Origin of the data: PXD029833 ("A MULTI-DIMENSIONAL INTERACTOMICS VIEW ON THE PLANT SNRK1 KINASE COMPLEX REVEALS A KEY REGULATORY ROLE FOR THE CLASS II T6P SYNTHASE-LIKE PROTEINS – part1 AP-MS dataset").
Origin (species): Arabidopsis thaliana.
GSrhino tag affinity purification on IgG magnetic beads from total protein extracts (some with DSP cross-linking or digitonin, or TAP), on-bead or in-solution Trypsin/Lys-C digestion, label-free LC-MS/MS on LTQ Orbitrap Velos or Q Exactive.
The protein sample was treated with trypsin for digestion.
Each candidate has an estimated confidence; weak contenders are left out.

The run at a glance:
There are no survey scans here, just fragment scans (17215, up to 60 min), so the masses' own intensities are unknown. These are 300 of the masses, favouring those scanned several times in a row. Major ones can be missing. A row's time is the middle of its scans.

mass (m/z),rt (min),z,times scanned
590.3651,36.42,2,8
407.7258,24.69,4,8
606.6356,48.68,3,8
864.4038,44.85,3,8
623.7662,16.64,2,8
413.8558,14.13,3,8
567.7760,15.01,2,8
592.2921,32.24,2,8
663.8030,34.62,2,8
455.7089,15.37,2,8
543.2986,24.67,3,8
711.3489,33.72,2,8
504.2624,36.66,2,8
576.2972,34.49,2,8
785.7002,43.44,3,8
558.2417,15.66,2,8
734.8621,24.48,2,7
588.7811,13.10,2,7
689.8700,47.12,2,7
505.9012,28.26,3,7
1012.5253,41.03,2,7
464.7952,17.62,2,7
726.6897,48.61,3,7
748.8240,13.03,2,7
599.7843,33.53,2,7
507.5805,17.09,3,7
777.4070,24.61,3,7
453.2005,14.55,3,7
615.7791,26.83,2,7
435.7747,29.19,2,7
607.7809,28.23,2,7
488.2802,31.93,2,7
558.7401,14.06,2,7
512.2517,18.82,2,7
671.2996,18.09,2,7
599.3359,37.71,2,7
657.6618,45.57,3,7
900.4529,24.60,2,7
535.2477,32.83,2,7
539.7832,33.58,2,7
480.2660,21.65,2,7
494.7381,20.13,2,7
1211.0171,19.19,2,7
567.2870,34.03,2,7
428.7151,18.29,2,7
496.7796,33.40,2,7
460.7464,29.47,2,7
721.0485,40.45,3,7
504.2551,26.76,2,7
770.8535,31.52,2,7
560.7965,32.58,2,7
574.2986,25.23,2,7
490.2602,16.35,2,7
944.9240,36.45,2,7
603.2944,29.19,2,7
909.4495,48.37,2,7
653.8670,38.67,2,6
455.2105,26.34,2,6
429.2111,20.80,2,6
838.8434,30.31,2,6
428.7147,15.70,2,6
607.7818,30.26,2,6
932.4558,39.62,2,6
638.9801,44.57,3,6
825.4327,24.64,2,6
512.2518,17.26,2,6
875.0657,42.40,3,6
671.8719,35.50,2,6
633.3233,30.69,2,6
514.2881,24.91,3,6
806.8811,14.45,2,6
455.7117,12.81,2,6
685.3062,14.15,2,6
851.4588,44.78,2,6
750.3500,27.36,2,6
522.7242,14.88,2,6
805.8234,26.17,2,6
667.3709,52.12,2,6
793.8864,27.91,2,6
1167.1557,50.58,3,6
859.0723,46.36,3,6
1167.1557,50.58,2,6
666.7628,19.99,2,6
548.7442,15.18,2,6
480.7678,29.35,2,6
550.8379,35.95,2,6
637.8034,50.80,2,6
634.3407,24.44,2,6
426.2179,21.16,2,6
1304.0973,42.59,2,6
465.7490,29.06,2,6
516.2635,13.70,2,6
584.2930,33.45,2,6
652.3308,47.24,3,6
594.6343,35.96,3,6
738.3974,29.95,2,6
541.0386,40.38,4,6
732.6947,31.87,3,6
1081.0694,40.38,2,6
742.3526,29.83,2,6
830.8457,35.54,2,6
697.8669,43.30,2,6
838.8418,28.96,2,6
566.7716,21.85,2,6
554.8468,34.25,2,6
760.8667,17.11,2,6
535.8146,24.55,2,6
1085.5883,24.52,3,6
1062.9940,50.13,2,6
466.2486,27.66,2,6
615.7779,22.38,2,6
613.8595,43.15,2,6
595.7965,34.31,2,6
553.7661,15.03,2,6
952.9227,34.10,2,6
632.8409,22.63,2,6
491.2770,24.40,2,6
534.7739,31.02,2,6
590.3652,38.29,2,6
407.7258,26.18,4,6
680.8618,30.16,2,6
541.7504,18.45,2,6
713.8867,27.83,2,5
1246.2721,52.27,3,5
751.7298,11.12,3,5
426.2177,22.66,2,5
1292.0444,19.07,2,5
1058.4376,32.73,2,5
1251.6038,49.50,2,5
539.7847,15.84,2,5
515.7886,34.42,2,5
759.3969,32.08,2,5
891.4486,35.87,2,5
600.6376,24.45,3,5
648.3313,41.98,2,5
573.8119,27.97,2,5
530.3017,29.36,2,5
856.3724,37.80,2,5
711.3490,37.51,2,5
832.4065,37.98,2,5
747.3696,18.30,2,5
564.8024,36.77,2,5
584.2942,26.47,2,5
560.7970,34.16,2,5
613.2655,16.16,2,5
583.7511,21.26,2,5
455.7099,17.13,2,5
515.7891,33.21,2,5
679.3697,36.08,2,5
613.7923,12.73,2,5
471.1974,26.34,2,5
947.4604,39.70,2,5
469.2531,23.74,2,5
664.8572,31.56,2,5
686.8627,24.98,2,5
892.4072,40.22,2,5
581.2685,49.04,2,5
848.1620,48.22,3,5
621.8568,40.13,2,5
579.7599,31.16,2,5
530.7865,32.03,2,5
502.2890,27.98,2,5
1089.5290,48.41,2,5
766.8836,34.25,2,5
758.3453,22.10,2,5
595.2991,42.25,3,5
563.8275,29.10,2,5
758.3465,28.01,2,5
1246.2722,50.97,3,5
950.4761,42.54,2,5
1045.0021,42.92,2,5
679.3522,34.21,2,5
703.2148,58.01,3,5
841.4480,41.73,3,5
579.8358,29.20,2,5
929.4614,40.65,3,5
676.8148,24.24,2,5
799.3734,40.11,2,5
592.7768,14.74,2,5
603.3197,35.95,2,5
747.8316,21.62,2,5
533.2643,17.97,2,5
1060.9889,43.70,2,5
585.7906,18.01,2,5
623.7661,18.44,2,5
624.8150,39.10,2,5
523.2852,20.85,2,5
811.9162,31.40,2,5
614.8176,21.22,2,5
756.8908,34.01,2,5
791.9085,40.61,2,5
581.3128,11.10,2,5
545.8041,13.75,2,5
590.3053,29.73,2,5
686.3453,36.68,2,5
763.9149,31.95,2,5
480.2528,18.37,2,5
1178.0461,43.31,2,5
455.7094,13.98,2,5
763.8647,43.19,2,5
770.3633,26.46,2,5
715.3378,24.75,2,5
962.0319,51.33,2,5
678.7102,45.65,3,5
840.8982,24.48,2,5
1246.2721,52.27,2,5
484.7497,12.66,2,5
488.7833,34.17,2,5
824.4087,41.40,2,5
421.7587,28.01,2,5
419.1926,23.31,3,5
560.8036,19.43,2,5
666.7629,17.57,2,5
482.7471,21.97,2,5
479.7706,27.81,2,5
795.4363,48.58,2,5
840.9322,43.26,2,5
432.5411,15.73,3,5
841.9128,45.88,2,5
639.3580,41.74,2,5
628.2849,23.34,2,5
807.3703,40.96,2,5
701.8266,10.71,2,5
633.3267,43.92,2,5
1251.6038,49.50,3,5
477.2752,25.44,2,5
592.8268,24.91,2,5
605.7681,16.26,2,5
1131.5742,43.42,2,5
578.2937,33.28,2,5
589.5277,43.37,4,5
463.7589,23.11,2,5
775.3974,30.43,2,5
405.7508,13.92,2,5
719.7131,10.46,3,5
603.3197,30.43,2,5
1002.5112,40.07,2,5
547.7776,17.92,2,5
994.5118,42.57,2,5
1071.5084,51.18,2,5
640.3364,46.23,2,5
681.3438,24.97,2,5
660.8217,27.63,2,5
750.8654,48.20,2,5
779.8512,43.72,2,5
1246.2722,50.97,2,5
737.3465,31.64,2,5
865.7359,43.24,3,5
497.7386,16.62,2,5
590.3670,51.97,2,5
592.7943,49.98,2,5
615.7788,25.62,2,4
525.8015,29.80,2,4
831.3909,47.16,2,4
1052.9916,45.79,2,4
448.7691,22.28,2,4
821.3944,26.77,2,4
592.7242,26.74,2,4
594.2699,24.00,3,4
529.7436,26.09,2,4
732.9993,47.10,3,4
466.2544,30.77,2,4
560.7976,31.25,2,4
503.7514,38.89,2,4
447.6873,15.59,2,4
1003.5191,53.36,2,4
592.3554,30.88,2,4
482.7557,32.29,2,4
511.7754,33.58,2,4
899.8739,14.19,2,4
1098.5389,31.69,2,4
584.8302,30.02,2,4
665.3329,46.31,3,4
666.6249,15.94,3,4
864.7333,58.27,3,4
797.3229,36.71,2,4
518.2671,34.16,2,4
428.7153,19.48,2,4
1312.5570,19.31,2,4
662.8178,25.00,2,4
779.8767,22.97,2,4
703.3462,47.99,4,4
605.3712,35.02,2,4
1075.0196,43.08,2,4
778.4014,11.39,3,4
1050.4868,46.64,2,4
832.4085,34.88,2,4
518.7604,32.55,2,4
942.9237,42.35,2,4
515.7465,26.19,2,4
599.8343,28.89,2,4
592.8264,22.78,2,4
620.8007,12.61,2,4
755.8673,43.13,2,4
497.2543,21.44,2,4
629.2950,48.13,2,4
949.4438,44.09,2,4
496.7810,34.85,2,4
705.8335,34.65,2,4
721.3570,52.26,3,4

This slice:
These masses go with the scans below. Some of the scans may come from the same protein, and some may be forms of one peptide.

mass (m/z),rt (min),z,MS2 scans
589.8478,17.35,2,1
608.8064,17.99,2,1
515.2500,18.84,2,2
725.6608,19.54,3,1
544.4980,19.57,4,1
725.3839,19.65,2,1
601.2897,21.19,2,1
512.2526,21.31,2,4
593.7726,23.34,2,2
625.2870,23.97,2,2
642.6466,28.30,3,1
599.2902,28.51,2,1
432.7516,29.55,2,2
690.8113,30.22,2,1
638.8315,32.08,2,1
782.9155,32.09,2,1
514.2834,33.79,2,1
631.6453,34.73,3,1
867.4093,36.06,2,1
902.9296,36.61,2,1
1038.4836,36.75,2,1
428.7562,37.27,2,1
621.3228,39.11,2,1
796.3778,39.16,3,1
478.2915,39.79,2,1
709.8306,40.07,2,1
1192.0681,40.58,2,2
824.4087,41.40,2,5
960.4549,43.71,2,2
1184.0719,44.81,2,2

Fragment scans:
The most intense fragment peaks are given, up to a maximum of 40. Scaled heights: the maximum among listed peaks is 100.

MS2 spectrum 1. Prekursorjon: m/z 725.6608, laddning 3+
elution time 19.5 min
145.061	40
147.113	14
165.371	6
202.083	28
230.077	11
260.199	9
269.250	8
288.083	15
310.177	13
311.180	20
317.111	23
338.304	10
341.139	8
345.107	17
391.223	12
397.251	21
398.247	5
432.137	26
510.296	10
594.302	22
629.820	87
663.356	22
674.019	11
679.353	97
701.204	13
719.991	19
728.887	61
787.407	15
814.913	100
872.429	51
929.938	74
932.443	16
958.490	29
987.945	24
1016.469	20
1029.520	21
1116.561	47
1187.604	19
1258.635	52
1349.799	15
Interpreted peaks: 147.113 is y1; 260.199 is y2; 397.251 is y3; 663.356 is y5; 958.490 is y8; 1029.520 is y9; 1116.561 is y10; 1187.604 is y11; 594.302 is y11 2+; 1258.635 is y12; 629.820 is y12 2+; 679.353 is y13 2+; 728.887 is y14 2+; 814.913 is y16 2+; 872.429 is y17 2+; 929.938 is y18 2+; 145.061 is b2; 202.083 is b3; 317.111 is b4; 432.137 is b5; 701.204 is b8-H2O; 719.991 is precursor-NH3 3+; 230.077 is internal GGD; 288.083 is internal GDD; 345.107 is internal GGDD
Candidates, best first: {"SGGDDDGDVVAASASAHHEHIK": "99%"}

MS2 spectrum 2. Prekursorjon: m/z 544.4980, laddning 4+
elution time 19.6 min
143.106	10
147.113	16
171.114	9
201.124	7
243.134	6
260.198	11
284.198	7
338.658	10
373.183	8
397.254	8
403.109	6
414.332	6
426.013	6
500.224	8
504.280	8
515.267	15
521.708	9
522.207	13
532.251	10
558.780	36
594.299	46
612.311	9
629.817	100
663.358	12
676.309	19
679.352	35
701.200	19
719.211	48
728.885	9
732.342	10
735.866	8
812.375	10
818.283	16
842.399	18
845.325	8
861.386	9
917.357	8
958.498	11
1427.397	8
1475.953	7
The same neutral mass as scan 1, at another charge and at about the same time. The peaks in common include scan 1's y1, y2, y3, y5, y11 2+, y12 2+, y13 2+ and y14 2+.
Interpreted peaks: 147.113 is y1; 260.198 is y2; 397.254 is y3; 663.358 is y5; 515.267 is y9 2+; 558.780 is y10 2+; 594.299 is y11 2+; 629.817 is y12 2+; 679.352 is y13 2+; 728.885 is y14 2+; 719.211 is b8; 818.283 is b9; 917.357 is b10; 701.200 is b8-H2O; 171.114 is internal VA; 403.109 is internal GDDD
Candidates, best first: {"SGGDDDGDVVAASASAHHEHIK": "99%"}

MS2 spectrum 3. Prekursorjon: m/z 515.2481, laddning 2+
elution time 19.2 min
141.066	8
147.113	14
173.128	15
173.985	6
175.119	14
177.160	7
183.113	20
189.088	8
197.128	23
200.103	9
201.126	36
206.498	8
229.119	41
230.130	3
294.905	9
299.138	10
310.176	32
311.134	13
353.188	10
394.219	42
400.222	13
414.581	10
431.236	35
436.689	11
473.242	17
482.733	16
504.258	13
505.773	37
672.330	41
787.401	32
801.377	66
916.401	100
Interpreted peaks: 147.113 is y1; 310.176 is y2; 473.242 is y3; 672.330 is y6; 801.377 is y7; 916.401 is y8; 229.119 is b2; 201.126 is a2; 200.103 is internal GAA
Candidates, best first: {"IDEGAAYYK": "99%"}

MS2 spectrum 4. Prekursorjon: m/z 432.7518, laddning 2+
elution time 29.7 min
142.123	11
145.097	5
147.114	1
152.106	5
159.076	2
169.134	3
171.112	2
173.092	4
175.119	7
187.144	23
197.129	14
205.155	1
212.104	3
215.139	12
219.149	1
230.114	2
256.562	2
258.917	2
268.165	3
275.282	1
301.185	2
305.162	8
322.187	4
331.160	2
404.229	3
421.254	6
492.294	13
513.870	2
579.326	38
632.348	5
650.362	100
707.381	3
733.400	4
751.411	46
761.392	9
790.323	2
Interpreted peaks: 175.119 is y1; 322.187 is y2; 421.254 is y3; 492.294 is y4; 579.326 is y5; 650.362 is y6; 751.411 is y7; 215.139 is b2; 305.162 is y2-NH3; 404.229 is y3-NH3; 632.348 is y6-H2O; 733.400 is y7-H2O; 197.129 is b2-H2O; 268.165 is b3-H2O; 187.144 is a2; 145.097 is internal TA-CO; 159.076 is internal AS; 171.112 is internal AV; 173.092 is internal TA; 212.104 is internal ASA-H2O; 230.114 is internal ASA; 331.160 is internal TASA
Candidates, best first: {"LTASAVFR": "99%"}

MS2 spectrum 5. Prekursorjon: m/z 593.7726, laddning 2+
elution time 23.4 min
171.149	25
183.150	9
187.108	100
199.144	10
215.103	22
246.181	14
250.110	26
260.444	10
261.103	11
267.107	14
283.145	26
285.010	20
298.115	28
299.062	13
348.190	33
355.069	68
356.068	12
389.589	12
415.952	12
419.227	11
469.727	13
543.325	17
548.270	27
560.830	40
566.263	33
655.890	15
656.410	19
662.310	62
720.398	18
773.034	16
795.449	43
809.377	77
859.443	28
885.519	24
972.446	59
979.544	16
Interpreted peaks: 348.190 is y4; 419.227 is y5; 548.270 is y6; 662.310 is y7; 809.377 is y8; 972.446 is y9; 215.103 is b2; 187.108 is a2
Candidates, best first: {"DVYFNEASGGK": "99%"}

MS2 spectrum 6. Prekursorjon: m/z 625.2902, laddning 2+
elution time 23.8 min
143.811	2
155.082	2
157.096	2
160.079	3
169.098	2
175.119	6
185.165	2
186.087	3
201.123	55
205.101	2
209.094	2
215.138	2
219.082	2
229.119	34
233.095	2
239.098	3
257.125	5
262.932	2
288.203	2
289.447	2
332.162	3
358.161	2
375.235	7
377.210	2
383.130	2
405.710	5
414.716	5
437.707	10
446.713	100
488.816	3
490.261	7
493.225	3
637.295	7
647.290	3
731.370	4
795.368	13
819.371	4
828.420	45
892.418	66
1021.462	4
Interpreted peaks: 175.119 is y1; 288.203 is y2; 375.235 is y3; 490.261 is y4; 637.295 is y5; 795.368 is y7; 892.418 is y8; 446.713 is y8 2+; 1021.462 is y9; 229.119 is b2; 358.161 is b3; 731.370 is y7-CH4SO; 828.420 is y8-CH4SO; 414.716 is y8-CH4SO 2+; 437.707 is y8-H2O 2+; 201.123 is a2; 155.082 is internal PG
Candidates, best first: {"DLEPGTM(ox)DSLR": "50%", "DLEPGTM(ox)DSIR": "50%"}
Leucine and isoleucine cannot be told apart here.

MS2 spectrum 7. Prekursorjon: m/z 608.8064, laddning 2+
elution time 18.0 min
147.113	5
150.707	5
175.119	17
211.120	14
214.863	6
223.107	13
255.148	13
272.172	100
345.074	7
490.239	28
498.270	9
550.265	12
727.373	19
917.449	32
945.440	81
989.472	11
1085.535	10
Interpreted peaks: 175.119 is y1; 272.172 is y2; 498.270 is y4; 727.373 is y7; 989.472 is y9; 490.239 is b4; 945.440 is b9; 255.148 is y2-NH3; 211.120 is b2-NH3; 917.449 is a9
Candidates, best first: {"ARFDGTAPEPR": "99%"}

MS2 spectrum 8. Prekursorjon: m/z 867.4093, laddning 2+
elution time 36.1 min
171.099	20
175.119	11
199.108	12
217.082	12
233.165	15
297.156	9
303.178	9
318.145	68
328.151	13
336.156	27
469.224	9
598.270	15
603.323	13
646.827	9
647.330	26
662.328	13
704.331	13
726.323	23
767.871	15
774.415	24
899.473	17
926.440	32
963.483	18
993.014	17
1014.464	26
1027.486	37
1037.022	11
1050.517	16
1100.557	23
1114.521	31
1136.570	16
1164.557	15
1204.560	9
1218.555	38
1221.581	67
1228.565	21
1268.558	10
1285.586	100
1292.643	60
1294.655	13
Interpreted peaks: 175.119 is y1; 469.224 is y3; 598.270 is y4; 726.323 is y5; 926.440 is y7; 1027.486 is y8; 1114.521 is y9; 1228.565 is y10; 1285.586 is y11; 336.156 is b3; 1136.570 is b11; 662.328 is y5-CH4SO; 1050.517 is y9-CH4SO; 1221.581 is y11-CH4SO; 1268.558 is y11-NH3; 318.145 is b3-H2O
Candidates, best first: {"STFIGNSTSIQEM(ox)FR": "99%"}

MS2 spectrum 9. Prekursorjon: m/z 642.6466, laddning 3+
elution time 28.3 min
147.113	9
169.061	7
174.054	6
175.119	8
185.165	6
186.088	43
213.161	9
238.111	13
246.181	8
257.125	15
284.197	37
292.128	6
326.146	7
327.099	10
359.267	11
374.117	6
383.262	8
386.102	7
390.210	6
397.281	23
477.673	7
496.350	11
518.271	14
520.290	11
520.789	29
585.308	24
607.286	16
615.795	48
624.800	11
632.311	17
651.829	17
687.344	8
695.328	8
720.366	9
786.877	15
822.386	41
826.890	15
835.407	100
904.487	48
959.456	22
Interpreted peaks: nothing assigned
Candidates, best first: unassigned

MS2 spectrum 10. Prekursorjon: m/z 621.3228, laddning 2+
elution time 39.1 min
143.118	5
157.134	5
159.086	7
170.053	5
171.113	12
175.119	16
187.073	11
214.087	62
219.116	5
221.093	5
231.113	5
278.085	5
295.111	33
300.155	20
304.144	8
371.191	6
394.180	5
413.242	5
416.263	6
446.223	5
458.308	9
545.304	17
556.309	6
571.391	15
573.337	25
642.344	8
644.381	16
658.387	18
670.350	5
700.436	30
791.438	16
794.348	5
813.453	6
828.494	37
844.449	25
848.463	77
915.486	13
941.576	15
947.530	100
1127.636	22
Interpreted peaks: 175.119 is y1; 573.337 is y5; 791.438 is y7; 848.463 is y8; 947.530 is y9; 295.111 is b2; 394.180 is b3; 556.309 is y5-NH3; 231.113 is b2-CH4SO
Candidates, best first: {"FM(ox)VGFAPLTSR": "99%"}

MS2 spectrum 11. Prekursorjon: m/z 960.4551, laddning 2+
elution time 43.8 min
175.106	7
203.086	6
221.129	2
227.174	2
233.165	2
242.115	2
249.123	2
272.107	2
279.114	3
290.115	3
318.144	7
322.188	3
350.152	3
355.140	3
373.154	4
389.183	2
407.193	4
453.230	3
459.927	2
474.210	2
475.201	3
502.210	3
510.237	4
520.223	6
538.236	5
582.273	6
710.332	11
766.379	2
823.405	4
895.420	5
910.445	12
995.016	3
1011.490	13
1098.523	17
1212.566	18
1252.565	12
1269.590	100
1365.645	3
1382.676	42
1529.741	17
Interpreted peaks: 322.188 is y2; 453.230 is y3; 582.273 is y4; 710.332 is y5; 823.405 is y6; 910.445 is y7; 1011.490 is y8; 1098.523 is y9; 1212.566 is y10; 1269.590 is y11; 1382.676 is y12; 1529.741 is y13; 203.086 is b2; 290.115 is b3; 538.236 is b5; 1252.565 is y11-NH3; 1365.645 is y12-NH3; 272.107 is b3-H2O; 373.154 is b4-H2O; 520.223 is b5-H2O; 510.237 is a5; 221.129 is internal TF-CO; 249.123 is internal TF; 279.114 is internal MF; 407.193 is internal ASTF
Candidates, best first: {"MASTFIGNSTSIQEMFR": "99%"}

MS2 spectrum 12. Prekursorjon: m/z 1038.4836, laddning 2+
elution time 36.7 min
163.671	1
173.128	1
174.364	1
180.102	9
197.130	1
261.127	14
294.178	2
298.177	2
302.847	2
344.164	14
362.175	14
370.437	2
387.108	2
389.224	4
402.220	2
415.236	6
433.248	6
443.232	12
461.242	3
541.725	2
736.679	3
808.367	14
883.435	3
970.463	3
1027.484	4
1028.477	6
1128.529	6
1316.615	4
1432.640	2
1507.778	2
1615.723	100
Interpreted peaks: 294.178 is y2; 883.435 is y7; 970.463 is y8; 1027.484 is y9; 1128.529 is y10; 1316.615 is y12; 1615.723 is y15; 808.367 is y15 2+; 261.127 is b2; 362.175 is b3; 461.242 is b4; 197.130 is b2-CH4SO; 298.177 is b3-CH4SO; 344.164 is b3-H2O; 443.232 is b4-H2O; 433.248 is a4
Candidates, best first: {"LM(ox)TVPSDSTTGSSGNW(diox)LFK": "85%"}

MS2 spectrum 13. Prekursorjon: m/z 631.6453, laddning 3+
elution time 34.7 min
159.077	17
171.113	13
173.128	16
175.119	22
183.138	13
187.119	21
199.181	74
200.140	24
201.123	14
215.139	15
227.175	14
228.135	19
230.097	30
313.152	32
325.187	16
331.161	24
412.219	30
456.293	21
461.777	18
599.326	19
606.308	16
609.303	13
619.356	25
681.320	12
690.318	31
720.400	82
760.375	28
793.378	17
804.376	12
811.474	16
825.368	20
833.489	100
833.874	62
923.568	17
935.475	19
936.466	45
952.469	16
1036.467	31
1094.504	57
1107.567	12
Interpreted peaks: 175.119 is y1; 760.375 is y6; 1094.504 is y9; 690.318 is y12 2+; 833.874 is y15 2+; 227.175 is b2; 681.320 is y12-H2O 2+; 825.368 is y15-NH3 2+; 199.181 is a2
Candidates, best first: {"LIGTEGDIGSW(kyn)GHEYVR": "40%"}

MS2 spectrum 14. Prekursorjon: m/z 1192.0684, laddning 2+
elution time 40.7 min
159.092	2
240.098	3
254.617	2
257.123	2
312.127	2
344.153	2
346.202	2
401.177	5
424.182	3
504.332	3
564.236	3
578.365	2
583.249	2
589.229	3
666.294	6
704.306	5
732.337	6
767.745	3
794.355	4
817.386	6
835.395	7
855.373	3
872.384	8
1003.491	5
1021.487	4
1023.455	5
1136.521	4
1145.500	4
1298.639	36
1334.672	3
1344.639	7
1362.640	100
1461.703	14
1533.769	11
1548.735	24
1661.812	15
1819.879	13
Interpreted peaks: 666.294 is y5; 794.355 is y6; 1023.455 is y8; 1136.521 is y9; 1362.640 is y11; 1548.735 is y13; 1661.812 is y14; 1819.879 is y16; 401.177 is b4; 564.236 is b5; 835.395 is b8; 1021.487 is b10; 1461.703 is b14; 1298.639 is y11-CH4SO; 1344.639 is y11-H2O; 704.306 is b7-H2O; 817.386 is b8-H2O; 1003.491 is b10-H2O; 257.123 is internal QQ; 344.153 is internal SQQ; 159.092 is imm. W
Candidates, best first: {"GSQQYSALSVPELTQQM(ox)WDAK": "98%"}

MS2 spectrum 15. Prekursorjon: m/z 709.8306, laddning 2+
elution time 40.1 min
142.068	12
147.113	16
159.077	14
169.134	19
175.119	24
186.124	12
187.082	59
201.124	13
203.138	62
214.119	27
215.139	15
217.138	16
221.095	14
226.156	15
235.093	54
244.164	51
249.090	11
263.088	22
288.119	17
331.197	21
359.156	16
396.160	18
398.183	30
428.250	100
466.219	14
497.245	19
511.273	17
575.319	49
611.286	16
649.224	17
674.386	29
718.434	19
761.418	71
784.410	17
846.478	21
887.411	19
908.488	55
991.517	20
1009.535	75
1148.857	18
Interpreted peaks: 147.113 is y1; 244.164 is y2; 331.197 is y3; 428.250 is y4; 575.319 is y5; 674.386 is y6; 761.418 is y7; 908.488 is y8; 1009.535 is y9; 263.088 is b2; 226.156 is y2-H2O; 991.517 is y9-H2O; 235.093 is a2; 221.095 is internal M(ox)T-CO; 249.090 is internal M(ox)T; 396.160 is internal M(ox)TF
Candidates, best first: {"MMM(ox)TFSVFPSPK": "98%"}

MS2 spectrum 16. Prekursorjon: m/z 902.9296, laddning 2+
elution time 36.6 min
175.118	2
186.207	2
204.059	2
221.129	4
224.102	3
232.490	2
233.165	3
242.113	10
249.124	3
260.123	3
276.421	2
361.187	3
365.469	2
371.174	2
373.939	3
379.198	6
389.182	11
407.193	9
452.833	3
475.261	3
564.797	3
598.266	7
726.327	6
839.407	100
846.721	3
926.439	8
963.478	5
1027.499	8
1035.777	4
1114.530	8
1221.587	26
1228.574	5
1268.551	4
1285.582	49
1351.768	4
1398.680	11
Relative to scan 8, this peptide measures about 71.04 Da heavier. Recurring here: scan 8's y1, y4, y5, y7, y8, y9, y10 and y11. Moved by the same mass: scan 8's b3 to 407.193 (b4 here).
Interpreted peaks: 175.118 is y1; 598.266 is y4; 726.327 is y5; 839.407 is y6; 926.439 is y7; 1027.499 is y8; 1114.530 is y9; 1228.574 is y10; 1285.582 is y11; 1398.680 is y12; 260.123 is b3; 407.193 is b4; 1221.587 is y11-CH4SO; 1268.551 is y11-NH3; 242.113 is b3-H2O; 389.182 is b4-H2O; 379.198 is a4; 221.129 is internal TF-CO; 249.124 is internal TF
Candidates, best first: {"ASTFIGNSTSIQEM(ox)FR": "99%"}

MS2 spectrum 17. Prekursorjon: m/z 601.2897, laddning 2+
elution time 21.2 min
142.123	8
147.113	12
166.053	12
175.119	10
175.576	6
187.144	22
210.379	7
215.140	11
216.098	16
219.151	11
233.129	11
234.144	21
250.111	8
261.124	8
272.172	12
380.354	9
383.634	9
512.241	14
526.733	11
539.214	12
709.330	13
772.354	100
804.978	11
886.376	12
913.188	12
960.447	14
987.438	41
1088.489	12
Interpreted peaks: 147.113 is y1; 234.144 is y2; 512.241 is y4; 772.354 is y6; 987.438 is y8; 1088.489 is y9; 215.140 is b2; 187.144 is a2; 216.098 is internal TN; 233.129 is internal PY-CO; 261.124 is internal PY; 539.214 is internal PYYD
Candidates, best first: {"LTTNPYYDSK": "99%"}

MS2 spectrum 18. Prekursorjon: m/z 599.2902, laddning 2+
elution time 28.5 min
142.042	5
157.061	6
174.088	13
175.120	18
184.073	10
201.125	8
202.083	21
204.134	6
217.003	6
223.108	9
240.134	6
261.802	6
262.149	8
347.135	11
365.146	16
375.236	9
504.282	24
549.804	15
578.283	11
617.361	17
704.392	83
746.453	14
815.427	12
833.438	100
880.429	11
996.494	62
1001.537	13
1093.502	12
Interpreted peaks: 175.120 is y1; 262.149 is y2; 375.236 is y3; 504.282 is y4; 617.361 is y5; 704.392 is y6; 833.438 is y7; 996.494 is y8; 202.083 is b2; 365.146 is b3; 815.427 is y7-H2O; 184.073 is b2-H2O; 347.135 is b3-H2O; 174.088 is a2; 201.125 is internal SL
Candidates, best first: {"NSYESLELSR": "99%"}

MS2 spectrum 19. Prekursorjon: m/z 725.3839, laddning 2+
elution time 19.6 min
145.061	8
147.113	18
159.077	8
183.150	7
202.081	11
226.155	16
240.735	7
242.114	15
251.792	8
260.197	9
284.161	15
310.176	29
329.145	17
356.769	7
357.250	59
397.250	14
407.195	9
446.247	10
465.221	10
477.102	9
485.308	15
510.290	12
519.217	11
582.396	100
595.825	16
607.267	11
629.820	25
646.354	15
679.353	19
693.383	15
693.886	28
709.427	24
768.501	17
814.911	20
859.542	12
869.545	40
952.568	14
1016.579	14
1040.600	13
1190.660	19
Interpreted peaks: 147.113 is y1; 260.197 is y2; 357.250 is y3; 582.396 is y5; 768.501 is y7; 869.545 is y8; 1016.579 is y9; 1190.660 is y11; 595.825 is y11 2+; 646.354 is y12 2+; 159.077 is b2; 242.114 is b3-H2O; 329.145 is b4-H2O; 693.383 is precursor-CH4SO 2+; 226.155 is internal PK; 284.161 is internal SVP
Candidates, best first: {"ASTSSM(ox)TSVPKPLK": "99%"}

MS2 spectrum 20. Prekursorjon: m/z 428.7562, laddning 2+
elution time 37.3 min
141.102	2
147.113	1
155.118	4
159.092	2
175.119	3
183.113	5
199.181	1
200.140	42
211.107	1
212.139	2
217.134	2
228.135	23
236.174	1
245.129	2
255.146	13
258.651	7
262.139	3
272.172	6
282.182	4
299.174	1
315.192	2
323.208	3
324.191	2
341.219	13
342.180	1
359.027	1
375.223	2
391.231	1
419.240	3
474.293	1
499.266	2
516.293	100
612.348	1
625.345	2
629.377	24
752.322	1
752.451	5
Interpreted peaks: 175.119 is y1; 272.172 is y2; 419.240 is y3; 516.293 is y4; 258.651 is y4 2+; 629.377 is y5; 315.192 is y5 2+; 228.135 is b2; 341.219 is b3; 255.146 is y2-NH3; 499.266 is y4-NH3; 612.348 is y5-NH3; 211.107 is b2-NH3; 323.208 is b3-H2O; 324.191 is b3-NH3; 200.140 is a2; 217.134 is internal PF-CO; 245.129 is internal PF; 342.180 is internal PFP
Candidates, best first: {"NLIPFPR": "99%"}

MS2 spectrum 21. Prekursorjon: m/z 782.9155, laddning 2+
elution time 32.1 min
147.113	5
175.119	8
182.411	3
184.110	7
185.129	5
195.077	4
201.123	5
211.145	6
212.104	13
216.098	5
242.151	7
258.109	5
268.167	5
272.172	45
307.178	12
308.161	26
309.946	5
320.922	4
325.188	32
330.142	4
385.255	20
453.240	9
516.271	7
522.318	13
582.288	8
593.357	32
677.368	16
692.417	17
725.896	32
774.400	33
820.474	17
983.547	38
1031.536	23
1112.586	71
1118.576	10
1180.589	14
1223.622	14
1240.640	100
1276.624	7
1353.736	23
Interpreted peaks: 175.119 is y1; 272.172 is y2; 385.255 is y3; 522.318 is y4; 593.357 is y5; 692.417 is y6; 820.474 is y7; 983.547 is y8; 1112.586 is y9; 1240.640 is y10; 1353.736 is y11; 677.368 is y11 2+; 725.896 is y12 2+; 212.104 is b2; 325.188 is b3; 453.240 is b4; 582.288 is b5; 1180.589 is b10; 1223.622 is y10-NH3; 195.077 is b2-NH3; 307.178 is b3-H2O; 308.161 is b3-NH3; 1276.624 is b11-NH3; 184.110 is a2; 774.400 is precursor-NH3 2+; 211.145 is internal PI; 242.151 is internal IQ; 258.109 is internal QE
Candidates, best first: {"NPIQEYQVAHIPR": "99%"}

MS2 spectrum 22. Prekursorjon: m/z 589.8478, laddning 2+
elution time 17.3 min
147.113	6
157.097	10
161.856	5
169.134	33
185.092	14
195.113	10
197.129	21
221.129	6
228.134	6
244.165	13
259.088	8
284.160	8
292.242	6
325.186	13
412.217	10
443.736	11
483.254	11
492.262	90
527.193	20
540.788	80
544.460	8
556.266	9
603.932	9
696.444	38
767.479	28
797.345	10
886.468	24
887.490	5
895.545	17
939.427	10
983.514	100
Interpreted peaks: 147.113 is y1; 244.165 is y2; 696.444 is y6; 767.479 is y7; 895.545 is y8; 185.092 is b2; 284.160 is b3; 412.217 is b4; 483.254 is b5; 157.097 is a2; 325.186 is internal PVQ
Candidates, best first: {"SPVQAPVQKPK": "99%"}

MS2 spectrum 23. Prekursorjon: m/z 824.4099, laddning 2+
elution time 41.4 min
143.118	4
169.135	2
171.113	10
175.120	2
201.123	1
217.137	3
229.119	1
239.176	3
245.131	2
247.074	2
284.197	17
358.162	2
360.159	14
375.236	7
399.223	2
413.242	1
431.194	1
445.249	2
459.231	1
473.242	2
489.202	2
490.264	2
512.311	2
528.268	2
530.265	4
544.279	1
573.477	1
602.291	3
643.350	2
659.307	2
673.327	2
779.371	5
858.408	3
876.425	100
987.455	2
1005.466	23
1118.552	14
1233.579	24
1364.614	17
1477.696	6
Interpreted peaks: 175.120 is y1; 375.236 is y3; 490.264 is y4; 779.371 is y7; 876.425 is y8; 1005.466 is y9; 1118.552 is y10; 1233.579 is y11; 1364.614 is y12; 1477.696 is y13; 171.113 is b2; 284.197 is b3; 530.265 is b5; 643.350 is b6; 858.408 is y8-H2O; 987.455 is y9-H2O; 143.118 is a2; 201.123 is internal SL; 217.137 is internal LM-CO; 229.119 is internal DL; 245.131 is internal LM; 247.074 is internal MD; 358.162 is internal DLE; 360.159 is internal LMD; 459.231 is internal VLMD; 473.242 is internal LMDL; 489.202 is internal MDLE
Candidates, best first: {"AVLMDLEPGTMDSLR": "50%", "AVLMDLEPGTMDSIR": "50%"}
Leucine and isoleucine cannot be told apart here.

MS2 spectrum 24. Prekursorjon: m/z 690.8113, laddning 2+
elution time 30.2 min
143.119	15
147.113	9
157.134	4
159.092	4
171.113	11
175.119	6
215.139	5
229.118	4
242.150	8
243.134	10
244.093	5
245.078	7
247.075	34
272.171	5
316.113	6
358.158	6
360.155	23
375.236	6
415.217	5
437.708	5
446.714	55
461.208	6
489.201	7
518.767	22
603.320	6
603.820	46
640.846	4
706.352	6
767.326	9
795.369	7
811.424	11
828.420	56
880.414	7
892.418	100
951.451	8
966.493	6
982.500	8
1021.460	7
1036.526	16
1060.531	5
Interpreted peaks: 175.119 is y1; 375.236 is y3; 795.369 is y7; 892.418 is y8; 446.714 is y8 2+; 1021.460 is y9; 247.075 is b2; 360.155 is b3; 489.201 is b4; 828.420 is y8-CH4SO; 437.708 is y8-H2O 2+; 461.208 is a4; 215.139 is internal LE-CO; 229.118 is internal DL; 243.134 is internal LE; 358.158 is internal DLE
Candidates, best first: {"MDLEPGTM(ox)DSLR": "50%", "MDLEPGTM(ox)DSIR": "50%"}
Leucine and isoleucine cannot be told apart here.

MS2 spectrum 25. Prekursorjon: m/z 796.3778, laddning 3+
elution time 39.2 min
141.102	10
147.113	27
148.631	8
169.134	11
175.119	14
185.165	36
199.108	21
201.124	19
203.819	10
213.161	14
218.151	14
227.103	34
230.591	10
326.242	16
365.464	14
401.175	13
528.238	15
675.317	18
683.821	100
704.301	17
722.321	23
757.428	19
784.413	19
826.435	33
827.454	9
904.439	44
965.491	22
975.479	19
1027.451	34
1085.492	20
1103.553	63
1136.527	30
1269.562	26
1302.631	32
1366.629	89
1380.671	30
Interpreted peaks: 147.113 is y1; 218.151 is y2; 1027.451 is y8; 1269.562 is y10; 1366.629 is y11; 683.821 is y11 2+; 401.175 is b4; 722.321 is b7; 201.124 is y2-NH3; 1302.631 is y11-CH4SO; 675.317 is y11-NH3 2+; 704.301 is b7-H2O; 199.108 is internal PE-CO; 227.103 is internal PE
Candidates, best first: {"GSQQYSALSVPELTQQM(ox)W(kyn)DAK": "35%"}

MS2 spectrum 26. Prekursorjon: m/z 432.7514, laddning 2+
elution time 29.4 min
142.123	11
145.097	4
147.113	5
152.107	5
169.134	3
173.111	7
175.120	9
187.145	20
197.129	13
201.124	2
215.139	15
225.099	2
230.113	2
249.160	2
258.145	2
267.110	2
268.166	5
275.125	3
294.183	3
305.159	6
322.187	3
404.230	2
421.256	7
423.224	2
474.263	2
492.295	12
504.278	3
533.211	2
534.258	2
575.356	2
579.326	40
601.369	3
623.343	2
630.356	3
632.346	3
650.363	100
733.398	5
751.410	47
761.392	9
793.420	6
Same precursor as scan 4 and at about the same time. Shared peaks include scan 4's b2, y1, y2, y3, y4, y5, y6 and y7.
Interpreted peaks: 175.120 is y1; 322.187 is y2; 421.256 is y3; 492.295 is y4; 579.326 is y5; 650.363 is y6; 751.410 is y7; 215.139 is b2; 305.159 is y2-NH3; 404.230 is y3-NH3; 632.346 is y6-H2O; 733.398 is y7-H2O; 197.129 is b2-H2O; 268.166 is b3-H2O; 187.145 is a2; 230.113 is internal ASA; 258.145 is internal SAV
Candidates, best first: {"LTASAVFR": "99%"}

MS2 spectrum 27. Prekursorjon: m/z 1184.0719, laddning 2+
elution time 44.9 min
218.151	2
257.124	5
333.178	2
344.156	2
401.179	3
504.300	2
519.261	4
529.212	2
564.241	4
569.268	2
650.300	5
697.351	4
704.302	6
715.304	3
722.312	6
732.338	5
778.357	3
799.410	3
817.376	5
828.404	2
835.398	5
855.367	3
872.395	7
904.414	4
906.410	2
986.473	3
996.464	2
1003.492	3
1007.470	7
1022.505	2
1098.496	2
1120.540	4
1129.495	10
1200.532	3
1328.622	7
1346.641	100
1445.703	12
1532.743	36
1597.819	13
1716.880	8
Relative to scan 14, the neutral mass is about 15.99 Da lighter. Shared peaks include scan 14's b4, b5 and b8. Moved by the same mass: scan 14's y5 to 650.300, y6 to 778.357, y8 to 1007.470, y9 to 1120.540, y11 to 1346.641.
Interpreted peaks: 218.151 is y2; 333.178 is y3; 519.261 is y4; 650.300 is y5; 778.357 is y6; 906.410 is y7; 1007.470 is y8; 1120.540 is y9; 1346.641 is y11; 1445.703 is y12; 1532.743 is y13; 1716.880 is y15; 401.179 is b4; 564.241 is b5; 722.312 is b7; 835.398 is b8; 1328.622 is y11-H2O; 704.302 is b7-H2O; 817.376 is b8-H2O; 904.414 is b9-H2O; 1003.492 is b10-H2O; 257.124 is internal QQ; 344.156 is internal SQQ; 697.351 is internal PELTQQ
Candidates, best first: {"GSQQYSALSVPELTQQMWDAK": "99%"}

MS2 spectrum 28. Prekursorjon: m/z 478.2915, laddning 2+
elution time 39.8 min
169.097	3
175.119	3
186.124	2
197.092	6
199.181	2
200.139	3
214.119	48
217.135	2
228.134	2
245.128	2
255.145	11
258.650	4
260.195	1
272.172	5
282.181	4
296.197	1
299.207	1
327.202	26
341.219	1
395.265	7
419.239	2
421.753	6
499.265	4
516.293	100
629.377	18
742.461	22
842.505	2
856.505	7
Compared with scan 20, the neutral mass is about 99.07 Da heavier. Recurring here: scan 20's y1, y2, y3, y4, y4 2+ and y5. Moved by the same mass: that scan's b2 to 327.202 (b3 here).
Interpreted peaks: 175.119 is y1; 272.172 is y2; 419.239 is y3; 516.293 is y4; 258.650 is y4 2+; 629.377 is y5; 742.461 is y6; 856.505 is y7; 214.119 is b2; 327.202 is b3; 255.145 is y2-NH3; 499.265 is y4-NH3; 197.092 is b2-NH3; 186.124 is a2; 299.207 is a3; 200.139 is internal NL-CO; 217.135 is internal PF-CO; 228.134 is internal NL; 245.128 is internal PF; 341.219 is internal NLI
Candidates, best first: {"VNLIPFPR": "99%"}

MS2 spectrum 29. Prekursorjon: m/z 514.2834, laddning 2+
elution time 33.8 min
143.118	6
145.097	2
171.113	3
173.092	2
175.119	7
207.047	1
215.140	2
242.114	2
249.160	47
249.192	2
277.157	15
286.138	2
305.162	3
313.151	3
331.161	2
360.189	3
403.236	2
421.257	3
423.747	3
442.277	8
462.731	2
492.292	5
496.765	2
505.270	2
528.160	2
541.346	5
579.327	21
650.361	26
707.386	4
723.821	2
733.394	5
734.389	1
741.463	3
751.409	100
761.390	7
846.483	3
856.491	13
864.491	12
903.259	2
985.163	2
Compared with scan 4, the neutral mass is about 163.06 Da heavier. Recurring here: scan 4's y1, y3, y4, y5, y6 and y7.
Interpreted peaks: 175.119 is y1; 421.257 is y3; 492.292 is y4; 579.327 is y5; 650.361 is y6; 751.409 is y7; 864.491 is y8; 277.157 is b2; 305.162 is y2-NH3; 733.394 is y7-H2O; 734.389 is y7-NH3; 846.483 is y8-H2O; 423.747 is y8-H2O 2+; 360.189 is b3-H2O; 249.160 is a2; 505.270 is precursor-H2O 2+; 143.118 is internal AV-CO; 145.097 is internal TA-CO; 171.113 is internal AV; 173.092 is internal TA; 215.140 is internal LT; 331.161 is internal TASA
Candidates, best first: {"YLTASAVFR": "99%"}

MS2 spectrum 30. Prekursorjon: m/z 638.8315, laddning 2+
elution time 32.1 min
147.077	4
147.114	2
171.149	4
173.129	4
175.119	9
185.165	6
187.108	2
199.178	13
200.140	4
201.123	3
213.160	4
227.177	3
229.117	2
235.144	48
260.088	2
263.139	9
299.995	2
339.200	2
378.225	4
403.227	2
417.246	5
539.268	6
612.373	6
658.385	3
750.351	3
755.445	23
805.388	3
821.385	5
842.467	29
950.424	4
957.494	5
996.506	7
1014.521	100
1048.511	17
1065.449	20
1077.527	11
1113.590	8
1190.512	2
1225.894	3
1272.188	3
Interpreted peaks: 175.119 is y1; 417.246 is y3; 658.385 is y5; 755.445 is y6; 378.225 is y6 2+; 842.467 is y7; 957.494 is y8; 1014.521 is y9; 1113.590 is y10; 263.139 is b2; 996.506 is y9-H2O; 235.144 is a2; 260.088 is internal GDS; 339.200 is internal PLQ
Candidates, best first: {"YVGDSPLQLER": "99%"}

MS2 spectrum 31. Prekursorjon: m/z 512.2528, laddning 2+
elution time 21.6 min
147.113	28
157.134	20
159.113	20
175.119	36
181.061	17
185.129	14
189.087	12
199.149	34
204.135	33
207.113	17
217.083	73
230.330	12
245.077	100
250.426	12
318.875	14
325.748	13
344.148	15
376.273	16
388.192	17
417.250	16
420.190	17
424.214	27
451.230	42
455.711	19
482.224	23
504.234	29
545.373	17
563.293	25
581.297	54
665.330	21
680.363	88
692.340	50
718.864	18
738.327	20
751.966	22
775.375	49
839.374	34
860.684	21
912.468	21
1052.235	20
Interpreted peaks: 147.113 is y1; 204.135 is y2; 482.224 is y4; 581.297 is y5; 680.363 is y6; 245.077 is b2; 344.148 is b3; 563.293 is y5-H2O; 217.083 is a2
Candidates, best first: {"DEVVVYDGK": "99%"}

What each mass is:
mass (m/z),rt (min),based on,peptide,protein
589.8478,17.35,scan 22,SPVQAPVQKPK,hypothetical protein (A0A7G2E565)
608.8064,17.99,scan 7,ARFDGTAPEPR,STR1
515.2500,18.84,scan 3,IDEGAAYYK,EMB1796
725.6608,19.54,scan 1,SGGDDDGDVVAASASAHHEHIK,PHOS32
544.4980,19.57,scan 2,SGGDDDGDVVAASASAHHEHIK,PHOS32
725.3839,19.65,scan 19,ASTSSM(ox)TSVPKPLK,RPN1A
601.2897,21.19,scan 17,LTTNPYYDSK,CHC1 (or a close relative)
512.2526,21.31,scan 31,DEVVVYDGK,STR1
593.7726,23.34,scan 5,DVYFNEASGGK,TUBB4
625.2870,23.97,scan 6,DLEPGTM(ox)DSLR (I or L uncertain),TUBB4 (or a close relative)
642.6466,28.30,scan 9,unassigned,-
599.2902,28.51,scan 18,NSYESLELSR,CHC1 (or a close relative)
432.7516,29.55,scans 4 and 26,LTASAVFR,TUBB4 (or a close relative)
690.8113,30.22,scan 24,MDLEPGTM(ox)DSLR (I or L uncertain),TUBB4 (or a close relative)
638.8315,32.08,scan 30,YVGDSPLQLER,TUBB4
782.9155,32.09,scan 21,NPIQEYQVAHIPR,STR1
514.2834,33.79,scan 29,YLTASAVFR,TUBB4 (or a close relative)
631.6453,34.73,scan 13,LIGTEGDIGSW(kyn)GHEYVR (only a guess),"RPN1A, if the peptide is right"
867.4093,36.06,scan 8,STFIGNSTSIQEM(ox)FR,TUBB4 (or a close relative)
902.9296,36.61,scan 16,ASTFIGNSTSIQEM(ox)FR,TUBB4 (or a close relative)
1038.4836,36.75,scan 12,LM(ox)TVPSDSTTGSSGNW(diox)LFK,RPN1A
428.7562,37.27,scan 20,NLIPFPR,TUBB4 (or a close relative)
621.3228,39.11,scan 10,FM(ox)VGFAPLTSR,TUBB4 (or a close relative)
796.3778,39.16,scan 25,GSQQYSALSVPELTQQM(ox)W(kyn)DAK (only a guess),"TUBB4 (or a close relative), if the peptide is right"
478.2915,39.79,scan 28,VNLIPFPR,TUBB4 (or a close relative)
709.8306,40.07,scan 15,MMM(ox)TFSVFPSPK,TUBB4 (or a close relative)
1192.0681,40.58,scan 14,GSQQYSALSVPELTQQM(ox)WDAK,TUBB4 (or a close relative)
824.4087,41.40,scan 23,AVLMDLEPGTMDSLR (I or L uncertain),TUBB4 (or a close relative)
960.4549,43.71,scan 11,MASTFIGNSTSIQEMFR,TUBB4 (or a close relative)
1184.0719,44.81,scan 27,GSQQYSALSVPELTQQMWDAK,TUBB4 (or a close relative)

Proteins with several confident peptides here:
- Scans 4, 5, 6, 8, 10, 11, 14, 15, 16, 20, 23, 24, 26, 27, 28, 29 and 30: 15 peptides of Tubulin beta-4 chain (TUBB4, P24636). These scans cover residues 36-46, 48-58, 63-77, 163-174, 255-262, 266-297, 310-318 and 363-379 of its 444 residues. 13 of the peptides could also come from a close relative. Scan 25 may belong here too.
- Scans 7, 21 and 31: 3 peptides of Thiosulfate/3-mercaptopyruvate sulfurtransferase 1, mitochondrial (STR1, O64530). These scans cover residues 110-122, 161-169 and 272-282 of its 379 residues.
- Scans 12 and 19: 2 peptides of 26S proteasome non-ATPase regulatory subunit 2 homolog A (RPN1A, Q9SIV2). These scans cover residues 78-91 and 388-406 of its 891 residues. Scan 13 may belong here too.
- Scans 17 and 18: 2 peptides of Clathrin heavy chain 1 (CHC1, Q0WNJ6). These scans cover residues 441-450 and 908-917 of its 1705 residues. Each could also come from a close relative.